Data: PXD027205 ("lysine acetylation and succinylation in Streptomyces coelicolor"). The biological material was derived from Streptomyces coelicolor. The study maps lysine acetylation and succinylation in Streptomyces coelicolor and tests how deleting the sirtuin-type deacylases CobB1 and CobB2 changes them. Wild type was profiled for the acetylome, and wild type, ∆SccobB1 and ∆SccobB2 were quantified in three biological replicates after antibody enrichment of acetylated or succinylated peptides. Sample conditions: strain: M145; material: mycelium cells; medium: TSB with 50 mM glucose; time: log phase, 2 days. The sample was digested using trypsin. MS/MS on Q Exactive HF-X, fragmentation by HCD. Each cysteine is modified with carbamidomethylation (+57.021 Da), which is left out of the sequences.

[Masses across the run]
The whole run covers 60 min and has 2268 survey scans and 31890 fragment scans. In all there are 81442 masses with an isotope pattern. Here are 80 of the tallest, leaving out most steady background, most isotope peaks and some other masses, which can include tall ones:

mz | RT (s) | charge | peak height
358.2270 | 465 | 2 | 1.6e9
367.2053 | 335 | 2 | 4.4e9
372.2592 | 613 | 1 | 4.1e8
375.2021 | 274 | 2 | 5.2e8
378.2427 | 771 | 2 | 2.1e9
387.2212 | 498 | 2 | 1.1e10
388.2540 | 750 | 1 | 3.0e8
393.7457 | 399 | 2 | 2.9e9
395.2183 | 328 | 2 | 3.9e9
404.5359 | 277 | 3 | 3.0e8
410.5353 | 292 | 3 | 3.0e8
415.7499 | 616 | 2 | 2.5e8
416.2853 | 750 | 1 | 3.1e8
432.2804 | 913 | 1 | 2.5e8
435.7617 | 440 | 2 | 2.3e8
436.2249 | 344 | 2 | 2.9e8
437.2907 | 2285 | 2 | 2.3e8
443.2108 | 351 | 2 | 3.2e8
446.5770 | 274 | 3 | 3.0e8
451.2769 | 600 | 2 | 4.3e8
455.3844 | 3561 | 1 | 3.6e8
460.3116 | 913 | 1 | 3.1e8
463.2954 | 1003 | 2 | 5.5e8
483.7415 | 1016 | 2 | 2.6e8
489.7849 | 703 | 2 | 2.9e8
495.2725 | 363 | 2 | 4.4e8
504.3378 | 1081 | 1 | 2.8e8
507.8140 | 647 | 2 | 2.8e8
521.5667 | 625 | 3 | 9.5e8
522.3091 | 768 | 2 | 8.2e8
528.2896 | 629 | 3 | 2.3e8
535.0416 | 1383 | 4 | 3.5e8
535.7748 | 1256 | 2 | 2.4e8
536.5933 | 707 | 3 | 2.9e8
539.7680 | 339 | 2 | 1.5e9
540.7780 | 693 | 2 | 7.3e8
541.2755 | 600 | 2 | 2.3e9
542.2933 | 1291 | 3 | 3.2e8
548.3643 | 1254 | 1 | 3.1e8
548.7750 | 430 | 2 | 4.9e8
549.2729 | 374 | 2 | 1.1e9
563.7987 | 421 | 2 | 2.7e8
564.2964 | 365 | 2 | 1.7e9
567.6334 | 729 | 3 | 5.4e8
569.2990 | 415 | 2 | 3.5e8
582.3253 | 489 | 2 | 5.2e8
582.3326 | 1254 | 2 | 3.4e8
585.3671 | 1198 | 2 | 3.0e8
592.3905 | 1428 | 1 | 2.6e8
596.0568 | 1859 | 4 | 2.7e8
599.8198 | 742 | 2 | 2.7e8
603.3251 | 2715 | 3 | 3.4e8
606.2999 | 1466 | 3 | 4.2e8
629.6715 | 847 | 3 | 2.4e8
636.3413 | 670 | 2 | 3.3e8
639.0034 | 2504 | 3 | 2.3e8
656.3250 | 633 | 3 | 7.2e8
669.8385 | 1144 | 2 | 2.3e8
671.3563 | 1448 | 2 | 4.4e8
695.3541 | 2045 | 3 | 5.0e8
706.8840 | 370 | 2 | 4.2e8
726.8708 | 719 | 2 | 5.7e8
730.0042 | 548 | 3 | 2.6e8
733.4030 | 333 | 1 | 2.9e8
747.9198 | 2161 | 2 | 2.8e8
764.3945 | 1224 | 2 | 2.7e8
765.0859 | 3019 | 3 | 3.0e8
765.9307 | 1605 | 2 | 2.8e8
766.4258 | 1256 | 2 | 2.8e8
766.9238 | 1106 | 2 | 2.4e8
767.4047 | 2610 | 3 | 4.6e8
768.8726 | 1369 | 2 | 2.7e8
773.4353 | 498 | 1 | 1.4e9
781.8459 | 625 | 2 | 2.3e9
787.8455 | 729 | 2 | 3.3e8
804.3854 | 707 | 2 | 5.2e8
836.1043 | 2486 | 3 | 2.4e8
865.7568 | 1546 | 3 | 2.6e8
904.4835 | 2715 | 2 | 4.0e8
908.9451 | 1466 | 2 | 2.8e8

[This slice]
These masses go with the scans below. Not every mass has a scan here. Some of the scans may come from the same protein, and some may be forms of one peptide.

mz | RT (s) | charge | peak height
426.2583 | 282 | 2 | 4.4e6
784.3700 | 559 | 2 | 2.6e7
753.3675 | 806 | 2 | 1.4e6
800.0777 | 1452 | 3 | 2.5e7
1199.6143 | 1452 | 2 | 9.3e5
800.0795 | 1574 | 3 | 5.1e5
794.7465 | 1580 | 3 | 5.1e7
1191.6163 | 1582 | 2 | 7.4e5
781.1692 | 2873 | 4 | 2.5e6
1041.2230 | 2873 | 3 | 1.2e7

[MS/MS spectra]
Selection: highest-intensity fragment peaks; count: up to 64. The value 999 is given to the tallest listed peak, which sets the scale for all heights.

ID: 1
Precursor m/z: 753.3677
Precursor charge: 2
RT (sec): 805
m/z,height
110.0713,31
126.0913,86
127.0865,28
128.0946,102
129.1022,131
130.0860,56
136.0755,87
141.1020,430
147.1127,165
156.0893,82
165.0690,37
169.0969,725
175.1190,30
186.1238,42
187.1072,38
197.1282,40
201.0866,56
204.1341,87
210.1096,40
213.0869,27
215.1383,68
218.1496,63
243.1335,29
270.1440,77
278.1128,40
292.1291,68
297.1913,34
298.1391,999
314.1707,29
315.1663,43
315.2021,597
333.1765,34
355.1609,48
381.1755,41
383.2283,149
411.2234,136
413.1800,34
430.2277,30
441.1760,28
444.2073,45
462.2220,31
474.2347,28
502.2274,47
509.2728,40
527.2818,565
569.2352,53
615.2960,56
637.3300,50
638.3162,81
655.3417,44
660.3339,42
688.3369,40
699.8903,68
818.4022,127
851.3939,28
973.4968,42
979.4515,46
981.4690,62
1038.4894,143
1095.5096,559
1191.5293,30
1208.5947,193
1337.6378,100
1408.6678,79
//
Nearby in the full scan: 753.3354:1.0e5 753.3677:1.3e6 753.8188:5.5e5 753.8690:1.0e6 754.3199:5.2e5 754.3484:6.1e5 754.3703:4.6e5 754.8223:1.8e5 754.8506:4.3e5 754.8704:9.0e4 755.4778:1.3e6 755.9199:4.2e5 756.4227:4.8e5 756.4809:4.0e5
Annotation:
- 147.11: y1+
- 218.15: y2+
- 315.20: y3+
- 430.23: y4+
- 527.28: y5+
- 655.34: y6+
- 818.40: y7+
- 981.47: y8+
- 1038.49: y9+
- 1095.51: y10+
- 1208.59: y11+
- 1337.64: y12+
- 1408.67: y13+
- 169.10: b2+
- 298.14: b3+
- 411.22: b4+
- 851.39: b8+
- 979.45: b9+
- 1191.53: b11+
- 129.10: y1-H2O+
- 130.09: y1-NH3+
- 297.19: y3-H2O+
- 509.27: y5-H2O+
- 637.33: y6-H2O+
- 638.32: y6-NH3+
- 141.10: a2+
- 270.14: a3+
- 383.23: a4+
- 201.09: internal-AE
- 213.09: internal-PD
- 215.14: internal-EI-CO
- 243.13: internal-EI
- 278.11: internal-GGY
- 292.13: internal-YQ
- 314.17: internal-AEI
- 381.18: internal-PDPA
- 441.18: internal-GGYY
- 136.08: Y immonium
Interpretation: PAEIGGYYQPDPAK [0.99]

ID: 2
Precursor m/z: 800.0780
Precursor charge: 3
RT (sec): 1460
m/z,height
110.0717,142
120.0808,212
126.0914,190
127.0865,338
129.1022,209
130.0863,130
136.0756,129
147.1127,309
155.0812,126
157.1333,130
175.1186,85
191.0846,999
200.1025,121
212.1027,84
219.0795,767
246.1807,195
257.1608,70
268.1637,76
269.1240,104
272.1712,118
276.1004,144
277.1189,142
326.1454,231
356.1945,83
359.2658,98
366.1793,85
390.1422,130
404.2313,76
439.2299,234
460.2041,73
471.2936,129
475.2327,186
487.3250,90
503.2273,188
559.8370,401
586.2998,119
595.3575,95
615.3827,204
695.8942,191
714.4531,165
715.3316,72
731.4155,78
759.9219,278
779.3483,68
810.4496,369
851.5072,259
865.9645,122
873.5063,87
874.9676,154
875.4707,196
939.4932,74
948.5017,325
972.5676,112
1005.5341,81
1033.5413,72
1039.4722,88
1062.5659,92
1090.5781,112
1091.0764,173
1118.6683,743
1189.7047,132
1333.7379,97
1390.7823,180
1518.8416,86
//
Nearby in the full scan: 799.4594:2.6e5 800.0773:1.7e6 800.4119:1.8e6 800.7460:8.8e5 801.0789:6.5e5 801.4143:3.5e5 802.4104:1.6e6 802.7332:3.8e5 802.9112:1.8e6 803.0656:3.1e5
Annotation:
- 147.11: y1+
- 246.18: y2+
- 359.27: y3+
- 487.33: y4+
- 615.38: y5+
- 714.45: y6+
- 851.51: y7+
- 1118.67: y9+
- 559.84: y9++
- 1189.70: y10+
- 595.36: y10++
- 1390.78: y13+
- 695.89: y13++
- 731.42: y14++
- 1518.84: y15+
- 759.92: y15++
- 810.45: y16++
- 874.97: y17++
- 948.50: y18++
- 1033.54: y20++
- 1090.58: y22++
- 219.08: b2+
- 276.10: b3+
- 390.14: b5+
- 503.23: b6+
- 779.35: b8+
- 129.10: y1-H2O+
- 130.09: y1-NH3+
- 865.96: y17-H2O++
- 939.49: y18-H2O++
- 155.08: b2-CH4SO+
- 212.10: b3-CH4SO+
- 269.12: b4-CH4SO+
- 326.15: b5-CH4SO+
- 439.23: b6-CH4SO+
- 586.30: b7-CH4SO+
- 191.08: a2+
- 475.23: a6+
- 268.16: internal-PK(+42.01)
- 277.12: internal-FE
- 356.19: internal-VQQ
- 110.07: H immonium
- 120.08: F immonium
- 126.09: K(ac)-NH3 immonium
- 875.47: y17++ M+1
- 1091.08: y22++ M+1
Interpretation: M(+15.99)AGGGLFETGAGGSAPK(+42.01)HVQQLVK [0.99]

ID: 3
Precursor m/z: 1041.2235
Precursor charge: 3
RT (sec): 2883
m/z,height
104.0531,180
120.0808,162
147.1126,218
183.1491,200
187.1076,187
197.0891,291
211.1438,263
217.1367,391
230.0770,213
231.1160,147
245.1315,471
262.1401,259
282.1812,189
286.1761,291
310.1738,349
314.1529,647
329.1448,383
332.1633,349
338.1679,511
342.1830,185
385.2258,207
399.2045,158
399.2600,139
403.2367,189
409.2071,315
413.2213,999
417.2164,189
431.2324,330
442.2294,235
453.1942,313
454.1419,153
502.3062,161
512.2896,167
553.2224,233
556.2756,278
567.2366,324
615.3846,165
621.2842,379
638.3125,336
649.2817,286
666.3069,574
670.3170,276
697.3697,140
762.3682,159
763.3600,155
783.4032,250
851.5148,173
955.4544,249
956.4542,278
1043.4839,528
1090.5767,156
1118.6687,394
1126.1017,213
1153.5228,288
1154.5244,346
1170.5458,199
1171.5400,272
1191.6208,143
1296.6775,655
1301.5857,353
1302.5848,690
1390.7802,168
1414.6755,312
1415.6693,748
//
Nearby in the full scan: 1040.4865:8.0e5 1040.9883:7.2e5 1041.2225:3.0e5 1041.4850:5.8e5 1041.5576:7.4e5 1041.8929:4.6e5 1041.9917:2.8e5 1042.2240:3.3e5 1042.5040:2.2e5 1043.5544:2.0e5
Compared with scan 2, the neutral mass is about 723.44 Da heavier. Shared peaks include scan 2's y1+, y5+, y7+, y9+, y13+ and y22++.
Annotation:
- 147.11: y1+
- 615.38: y5+
- 851.51: y7+
- 1118.67: y9+
- 1390.78: y13+
- 1090.58: y22++
- 1126.10: y23++
- 1191.62: y24++
- 1296.68: y26++
- 245.13: b2+
- 332.16: b3+
- 431.23: b4+
- 314.15: b3-H2O+
- 413.22: b4-H2O+
- 512.29: b5-H2O+
- 217.14: a2+
- 403.24: a4+
- 286.18: internal-SVV
- 342.18: internal-PLM
- 399.26: internal-LSVV
- 104.05: M immonium
- 120.08: F immonium
Interpretation: MLSVVPLMAGGGLFETGAGGSAPK(+42.01)HVQQLVK [0.90]

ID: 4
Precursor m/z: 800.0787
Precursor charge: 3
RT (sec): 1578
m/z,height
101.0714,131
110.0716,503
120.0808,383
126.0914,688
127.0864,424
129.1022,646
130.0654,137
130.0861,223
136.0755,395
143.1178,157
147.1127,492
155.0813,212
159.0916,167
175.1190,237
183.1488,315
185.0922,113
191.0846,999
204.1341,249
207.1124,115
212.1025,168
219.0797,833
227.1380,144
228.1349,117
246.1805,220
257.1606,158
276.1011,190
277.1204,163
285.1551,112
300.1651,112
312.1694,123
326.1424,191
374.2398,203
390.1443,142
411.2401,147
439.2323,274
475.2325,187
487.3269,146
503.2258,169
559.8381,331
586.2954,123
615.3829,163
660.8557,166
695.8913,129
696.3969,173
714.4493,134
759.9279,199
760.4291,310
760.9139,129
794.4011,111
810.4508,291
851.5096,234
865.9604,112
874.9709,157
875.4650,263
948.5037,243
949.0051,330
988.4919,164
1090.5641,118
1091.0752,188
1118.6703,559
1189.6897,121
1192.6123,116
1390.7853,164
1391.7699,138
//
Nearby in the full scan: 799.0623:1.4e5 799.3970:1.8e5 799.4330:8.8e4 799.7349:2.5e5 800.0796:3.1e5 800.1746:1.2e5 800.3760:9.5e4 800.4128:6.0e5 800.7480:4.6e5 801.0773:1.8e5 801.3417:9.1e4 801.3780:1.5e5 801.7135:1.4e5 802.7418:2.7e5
Same precursor as scan 2, but 2 min later. Recurring here: that scan's y10+, y13+, y13++, y15++, y16++, y17++, y18++ and y22++.
Annotation:
- 147.11: y1+
- 246.18: y2+
- 487.33: y4+
- 615.38: y5+
- 714.45: y6+
- 851.51: y7+
- 1118.67: y9+
- 559.84: y9++
- 1189.69: y10+
- 1390.79: y13+
- 695.89: y13++
- 759.93: y15++
- 810.45: y16++
- 874.97: y17++
- 948.50: y18++
- 1090.56: y22++
- 219.08: b2+
- 276.10: b3+
- 390.14: b5+
- 503.23: b6+
- 129.10: y1-H2O+
- 130.09: y1-NH3+
- 865.96: y17-H2O++
- 155.08: b2-CH4SO+
- 212.10: b3-CH4SO+
- 439.23: b6-CH4SO+
- 586.30: b7-CH4SO+
- 191.08: a2+
- 475.23: a6+
- 794.40: p-NH3+++
- 228.13: internal-VQ
- 277.12: internal-FE
- 285.16: internal-GGGL
- 101.07: Q immonium
- 110.07: H immonium
- 120.08: F immonium
- 126.09: K(ac)-NH3 immonium
- 143.12: K(ac) immonium
- 696.40: y13++ M+1
- 760.43: y15++ M+1
- 875.47: y17++ M+1
- 949.01: y18++ M+1
- 1091.08: y22++ M+1
Interpretation: M(+15.99)AGGGLFETGAGGSAPK(+42.01)HVQQLVK [0.99]

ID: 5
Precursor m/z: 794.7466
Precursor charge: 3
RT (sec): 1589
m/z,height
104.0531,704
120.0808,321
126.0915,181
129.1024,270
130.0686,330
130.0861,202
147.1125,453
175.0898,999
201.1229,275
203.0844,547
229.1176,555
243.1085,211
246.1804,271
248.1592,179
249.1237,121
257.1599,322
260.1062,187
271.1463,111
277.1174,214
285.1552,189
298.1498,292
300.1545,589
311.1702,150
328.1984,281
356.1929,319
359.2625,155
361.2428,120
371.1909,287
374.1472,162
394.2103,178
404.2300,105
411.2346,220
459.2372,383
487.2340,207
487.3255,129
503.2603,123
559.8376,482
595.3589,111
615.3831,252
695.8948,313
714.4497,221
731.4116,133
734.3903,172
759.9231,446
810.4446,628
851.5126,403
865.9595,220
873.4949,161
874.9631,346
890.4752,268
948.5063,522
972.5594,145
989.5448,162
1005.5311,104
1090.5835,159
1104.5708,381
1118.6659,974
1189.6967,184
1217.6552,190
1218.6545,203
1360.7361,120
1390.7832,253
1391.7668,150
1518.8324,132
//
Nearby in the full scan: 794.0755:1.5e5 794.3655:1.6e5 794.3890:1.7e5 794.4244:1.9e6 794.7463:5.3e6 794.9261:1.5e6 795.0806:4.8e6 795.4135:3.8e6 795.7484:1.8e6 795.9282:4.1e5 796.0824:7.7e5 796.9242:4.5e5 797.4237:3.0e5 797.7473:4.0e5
Compared with scan 2, this peptide measures about 15.99 Da lighter. Recurring here: that scan's y13++, y14++, y15+, y15++, y16++, y17++, y18++ and y22++. Moved by the same mass: that scan's b2+ to 203.08, b3+ to 260.11, b5+ to 374.15, b6+ to 487.23.
Annotation:
- 147.11: y1+
- 246.18: y2+
- 359.26: y3+
- 487.33: y4+
- 615.38: y5+
- 714.45: y6+
- 851.51: y7+
- 1118.67: y9+
- 559.84: y9++
- 1189.70: y10+
- 595.36: y10++
- 1390.78: y13+
- 695.89: y13++
- 731.41: y14++
- 1518.83: y15+
- 759.92: y15++
- 810.44: y16++
- 874.96: y17++
- 948.51: y18++
- 1090.58: y22++
- 203.08: b2+
- 260.11: b3+
- 374.15: b5+
- 487.23: b6+
- 129.10: y1-H2O+
- 130.09: y1-NH3+
- 865.96: y17-H2O++
- 175.09: a2+
- 459.24: a6+
- 243.11: internal-AGGG
- 249.12: internal-FE-CO
- 277.12: internal-FE
- 285.16: internal-GGGL
- 356.19: internal-VQQ
- 104.05: M immonium
- 120.08: F immonium
- 126.09: K(ac)-NH3 immonium
Interpretation: MAGGGLFETGAGGSAPK(+42.01)HVQQLVK [0.99]

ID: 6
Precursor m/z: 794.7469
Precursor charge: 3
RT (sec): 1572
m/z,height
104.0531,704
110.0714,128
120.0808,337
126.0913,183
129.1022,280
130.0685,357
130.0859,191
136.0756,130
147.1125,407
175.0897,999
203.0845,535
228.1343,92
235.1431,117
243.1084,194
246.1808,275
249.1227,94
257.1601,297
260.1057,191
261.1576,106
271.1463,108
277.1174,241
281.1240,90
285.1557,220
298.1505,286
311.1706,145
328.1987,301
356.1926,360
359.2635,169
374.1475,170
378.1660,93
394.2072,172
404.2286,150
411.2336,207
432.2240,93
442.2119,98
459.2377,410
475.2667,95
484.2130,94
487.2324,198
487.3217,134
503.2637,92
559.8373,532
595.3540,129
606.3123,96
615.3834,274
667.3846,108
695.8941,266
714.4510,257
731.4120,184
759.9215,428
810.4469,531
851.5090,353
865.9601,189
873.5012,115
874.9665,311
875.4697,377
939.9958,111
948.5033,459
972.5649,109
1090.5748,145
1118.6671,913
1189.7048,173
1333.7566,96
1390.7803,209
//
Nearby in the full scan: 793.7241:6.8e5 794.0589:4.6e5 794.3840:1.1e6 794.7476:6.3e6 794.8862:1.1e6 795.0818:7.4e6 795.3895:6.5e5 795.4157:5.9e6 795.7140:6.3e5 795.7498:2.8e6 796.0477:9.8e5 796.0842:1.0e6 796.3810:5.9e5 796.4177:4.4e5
The same precursor as scan 5 and at about the same time. Shared peaks include scan 5's y13+, y13++, y14++, y15++, y16++, y17++, y18++ and y22++.
Annotation:
- 147.11: y1+
- 246.18: y2+
- 359.26: y3+
- 487.32: y4+
- 615.38: y5+
- 714.45: y6+
- 851.51: y7+
- 1118.67: y9+
- 559.84: y9++
- 1189.70: y10+
- 595.35: y10++
- 1333.76: y12+
- 667.38: y12++
- 1390.78: y13+
- 695.89: y13++
- 731.41: y14++
- 759.92: y15++
- 810.45: y16++
- 874.97: y17++
- 948.50: y18++
- 1090.57: y22++
- 203.08: b2+
- 260.11: b3+
- 374.15: b5+
- 487.23: b6+
- 129.10: y1-H2O+
- 130.09: y1-NH3+
- 865.96: y17-H2O++
- 940.00: y18-NH3++
- 175.09: a2+
- 459.24: a6+
- 228.13: internal-VQ
- 243.11: internal-AGGG
- 249.12: internal-FE-CO
- 261.16: internal-LF
- 277.12: internal-FE
- 285.16: internal-GGGL
- 356.19: internal-VQQ
- 378.17: internal-FET
- 104.05: M immonium
- 110.07: H immonium
- 120.08: F immonium
- 126.09: K(ac)-NH3 immonium
- 875.47: y17++ M+1
Interpretation: MAGGGLFETGAGGSAPK(+42.01)HVQQLVK [0.99]

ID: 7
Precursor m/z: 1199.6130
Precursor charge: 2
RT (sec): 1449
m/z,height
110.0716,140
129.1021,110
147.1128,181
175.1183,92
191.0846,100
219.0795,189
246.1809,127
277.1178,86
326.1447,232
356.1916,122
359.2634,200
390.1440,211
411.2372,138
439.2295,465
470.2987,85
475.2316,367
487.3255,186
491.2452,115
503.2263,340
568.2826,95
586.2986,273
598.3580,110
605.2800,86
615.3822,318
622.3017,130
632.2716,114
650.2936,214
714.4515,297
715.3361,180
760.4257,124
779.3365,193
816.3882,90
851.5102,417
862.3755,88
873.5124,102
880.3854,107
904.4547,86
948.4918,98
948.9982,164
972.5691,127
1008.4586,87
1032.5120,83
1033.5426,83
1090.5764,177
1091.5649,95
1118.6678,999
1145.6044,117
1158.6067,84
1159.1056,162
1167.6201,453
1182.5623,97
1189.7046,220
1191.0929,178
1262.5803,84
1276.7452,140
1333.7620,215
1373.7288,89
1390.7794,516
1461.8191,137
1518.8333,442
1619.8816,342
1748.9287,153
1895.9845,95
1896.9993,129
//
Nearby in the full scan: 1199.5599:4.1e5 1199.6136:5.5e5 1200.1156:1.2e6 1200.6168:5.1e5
The same neutral mass as scan 2, in a different charge state and at about the same time. Shared peaks include scan 2's y7+, y9+, y10+, y13+, y15+, y18++, y20++ and y22++.
Annotation:
- 147.11: y1+
- 246.18: y2+
- 359.26: y3+
- 487.33: y4+
- 615.38: y5+
- 714.45: y6+
- 851.51: y7+
- 1118.67: y9+
- 1189.70: y10+
- 1276.75: y11+
- 1333.76: y12+
- 1390.78: y13+
- 1461.82: y14+
- 1518.83: y15+
- 1619.88: y16+
- 1748.93: y17+
- 1895.98: y18+
- 948.49: y18++
- 1033.54: y20++
- 1090.58: y22++
- 219.08: b2+
- 390.14: b5+
- 503.23: b6+
- 650.29: b7+
- 779.34: b8+
- 880.39: b9+
- 129.10: y1-H2O+
- 470.30: y4-NH3+
- 598.36: y5-NH3+
- 326.14: b5-CH4SO+
- 439.23: b6-CH4SO+
- 586.30: b7-CH4SO+
- 715.34: b8-CH4SO+
- 816.39: b9-CH4SO+
- 862.38: b9-H2O+
- 191.08: a2+
- 475.23: a6+
- 622.30: a7+
- 1167.62: p-CH4SO++
- 1191.09: p-NH3++
- 277.12: internal-FE
- 356.19: internal-VQQ
- 110.07: H immonium
- 949.00: y18++ M+1
- 1897.00: y18+ M+1
Interpretation: M(+15.99)AGGGLFETGAGGSAPK(+42.01)HVQQLVK [0.99]

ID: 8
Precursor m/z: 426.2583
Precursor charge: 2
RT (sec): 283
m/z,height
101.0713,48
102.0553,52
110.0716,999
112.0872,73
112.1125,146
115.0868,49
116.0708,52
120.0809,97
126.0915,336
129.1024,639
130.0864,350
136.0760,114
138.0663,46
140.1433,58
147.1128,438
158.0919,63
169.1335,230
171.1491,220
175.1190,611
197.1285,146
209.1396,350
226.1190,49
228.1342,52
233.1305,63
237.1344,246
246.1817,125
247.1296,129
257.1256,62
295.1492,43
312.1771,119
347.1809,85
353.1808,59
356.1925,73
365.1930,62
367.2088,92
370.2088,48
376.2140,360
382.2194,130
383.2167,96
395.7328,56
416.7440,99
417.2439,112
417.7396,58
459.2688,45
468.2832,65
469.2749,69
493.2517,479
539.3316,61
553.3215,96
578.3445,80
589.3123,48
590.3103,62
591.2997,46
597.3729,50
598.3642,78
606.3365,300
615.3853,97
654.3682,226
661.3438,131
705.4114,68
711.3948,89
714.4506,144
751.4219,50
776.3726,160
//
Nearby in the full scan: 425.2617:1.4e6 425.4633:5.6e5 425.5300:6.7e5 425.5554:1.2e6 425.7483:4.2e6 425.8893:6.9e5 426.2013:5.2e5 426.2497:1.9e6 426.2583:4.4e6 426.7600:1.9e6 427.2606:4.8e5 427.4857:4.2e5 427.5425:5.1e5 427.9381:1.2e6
Against scan 5, this peptide measures about 1530.72 Da lighter. The peaks in common include that scan's y1+, y2+, y5+ and y6+.
Annotation:
- 147.11: y1+
- 246.18: y2+
- 615.39: y5+
- 714.45: y6+
- 237.13: b2+
- 365.19: b3+
- 493.25: b4+
- 247.13: b4++
- 606.34: b5+
- 705.41: b6+
- 129.10: y1-H2O+
- 130.09: y1-NH3+
- 347.18: b3-H2O+
- 589.31: b5-NH3+
- 209.14: a2+
- 578.34: a5+
- 228.13: internal-VQ
- 257.13: internal-QQ
- 356.19: internal-VQQ
- 370.21: internal-QQL
- 469.27: internal-VQQL
- 101.07: Q immonium
- 110.07: H immonium
Interpretation: HVQQLVK [0.99]

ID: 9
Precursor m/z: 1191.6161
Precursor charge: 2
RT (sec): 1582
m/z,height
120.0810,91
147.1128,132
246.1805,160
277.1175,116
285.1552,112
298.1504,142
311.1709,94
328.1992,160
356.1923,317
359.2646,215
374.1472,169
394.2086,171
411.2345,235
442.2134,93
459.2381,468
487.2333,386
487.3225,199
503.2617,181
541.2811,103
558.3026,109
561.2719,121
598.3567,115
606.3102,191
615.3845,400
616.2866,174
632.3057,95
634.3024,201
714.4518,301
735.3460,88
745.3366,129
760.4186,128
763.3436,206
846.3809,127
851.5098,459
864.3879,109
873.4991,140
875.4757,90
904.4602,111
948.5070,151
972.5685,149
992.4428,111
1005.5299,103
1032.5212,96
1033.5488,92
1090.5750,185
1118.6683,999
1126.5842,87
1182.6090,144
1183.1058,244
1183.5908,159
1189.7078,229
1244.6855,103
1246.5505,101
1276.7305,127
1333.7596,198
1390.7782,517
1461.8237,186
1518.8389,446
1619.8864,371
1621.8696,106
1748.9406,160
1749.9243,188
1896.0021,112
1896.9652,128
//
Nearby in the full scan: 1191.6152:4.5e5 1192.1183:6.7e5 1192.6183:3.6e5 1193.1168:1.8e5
The same neutral mass as scan 5, at another charge and at about the same time. Shared peaks include scan 5's y6+, y7+, y9+, y10+, y13+, y15+, y18++ and y22++.
Annotation:
- 147.11: y1+
- 246.18: y2+
- 359.26: y3+
- 487.32: y4+
- 615.38: y5+
- 714.45: y6+
- 851.51: y7+
- 1118.67: y9+
- 1189.71: y10+
- 1276.73: y11+
- 1333.76: y12+
- 1390.78: y13+
- 1461.82: y14+
- 1518.84: y15+
- 1619.89: y16+
- 1748.94: y17+
- 1896.00: y18+
- 948.51: y18++
- 1033.55: y20++
- 1090.58: y22++
- 374.15: b5+
- 487.23: b6+
- 634.30: b7+
- 763.34: b8+
- 864.39: b9+
- 992.44: b11+
- 598.36: y5-NH3+
- 616.29: b7-H2O+
- 745.34: b8-H2O+
- 846.38: b9-H2O+
- 1246.55: b15-H2O+
- 459.24: a6+
- 606.31: a7+
- 735.35: a8+
- 1182.61: p-H2O++
- 1183.11: p-NH3++
- 277.12: internal-FE
- 285.16: internal-GGGL
- 356.19: internal-VQQ
- 120.08: F immonium
Interpretation: MAGGGLFETGAGGSAPK(+42.01)HVQQLVK [0.99]

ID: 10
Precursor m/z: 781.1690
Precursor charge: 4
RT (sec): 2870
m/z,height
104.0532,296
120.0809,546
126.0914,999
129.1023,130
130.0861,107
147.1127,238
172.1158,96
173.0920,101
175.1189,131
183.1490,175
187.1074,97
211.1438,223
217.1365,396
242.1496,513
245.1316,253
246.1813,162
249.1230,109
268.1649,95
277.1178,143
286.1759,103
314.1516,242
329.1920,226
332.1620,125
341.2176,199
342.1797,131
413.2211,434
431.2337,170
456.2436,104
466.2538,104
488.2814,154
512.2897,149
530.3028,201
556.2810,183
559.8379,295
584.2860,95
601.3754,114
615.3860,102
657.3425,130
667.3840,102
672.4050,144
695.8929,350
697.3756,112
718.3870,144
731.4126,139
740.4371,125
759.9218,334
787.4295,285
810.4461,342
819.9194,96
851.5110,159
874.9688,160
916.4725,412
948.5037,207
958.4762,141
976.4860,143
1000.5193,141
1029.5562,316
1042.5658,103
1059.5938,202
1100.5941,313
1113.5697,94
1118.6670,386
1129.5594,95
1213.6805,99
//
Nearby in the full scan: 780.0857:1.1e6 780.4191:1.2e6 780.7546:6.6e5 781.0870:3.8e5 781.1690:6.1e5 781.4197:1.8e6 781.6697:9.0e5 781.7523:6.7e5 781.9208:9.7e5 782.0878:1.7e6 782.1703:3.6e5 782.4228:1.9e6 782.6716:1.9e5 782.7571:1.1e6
Same neutral mass as scan 3, at another charge and at about the same time. The peaks in common include that scan's b2+, b3+, b4+, y1+, y5+, y7+ and y9+.
Annotation:
- 147.11: y1+
- 246.18: y2+
- 615.39: y5+
- 851.51: y7+
- 1118.67: y9+
- 559.84: y9++
- 667.38: y12++
- 695.89: y13++
- 731.41: y14++
- 759.92: y15++
- 810.45: y16++
- 874.97: y17++
- 948.50: y18++
- 245.13: b2+
- 332.16: b3+
- 431.23: b4+
- 530.30: b5+
- 740.44: b7+
- 1113.57: b12+
- 129.10: y1-H2O+
- 130.09: y1-NH3+
- 314.15: b3-H2O+
- 413.22: b4-H2O+
- 512.29: b5-H2O+
- 217.14: a2+
- 183.15: internal-PL-CO
- 187.11: internal-SV
- 211.14: internal-PL
- 242.15: internal-QL
- 249.12: internal-FE-CO
- 268.16: internal-PK(+42.01)
- 277.12: internal-FE
- 286.18: internal-SVV
- 341.22: internal-QLV
- 104.05: M immonium
- 120.08: F immonium
- 126.09: K(ac)-NH3 immonium
Interpretation: MLSVVPLMAGGGLFETGAGGSAPK(+42.01)HVQQLVK [0.99]

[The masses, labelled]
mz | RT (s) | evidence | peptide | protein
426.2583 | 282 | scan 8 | HVQQLVK | idh
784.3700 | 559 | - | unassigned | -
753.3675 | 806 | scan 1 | PAEIGGYYQPDPAK | idh
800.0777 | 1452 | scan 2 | M(+15.99)AGGGLFETGAGGSAPK(+42.01)HVQQLVK | idh
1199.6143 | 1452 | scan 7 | M(+15.99)AGGGLFETGAGGSAPK(+42.01)HVQQLVK | idh
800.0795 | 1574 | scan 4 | M(+15.99)AGGGLFETGAGGSAPK(+42.01)HVQQLVK | idh
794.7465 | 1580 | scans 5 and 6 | MAGGGLFETGAGGSAPK(+42.01)HVQQLVK | idh
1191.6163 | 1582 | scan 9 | MAGGGLFETGAGGSAPK(+42.01)HVQQLVK | idh
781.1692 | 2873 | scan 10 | MLSVVPLMAGGGLFETGAGGSAPK(+42.01)HVQQLVK | idh
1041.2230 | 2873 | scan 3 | MLSVVPLMAGGGLFETGAGGSAPK(+42.01)HVQQLVK | idh

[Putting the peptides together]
- Scans 1, 2, 3, 4, 5, 6, 7, 8, 9 and 10: 4 peptides of Isocitrate dehydrogenase [NADP] (idh, Q9KZF3). These scans cover residues 563-593 and 707-720 of its 739 residues.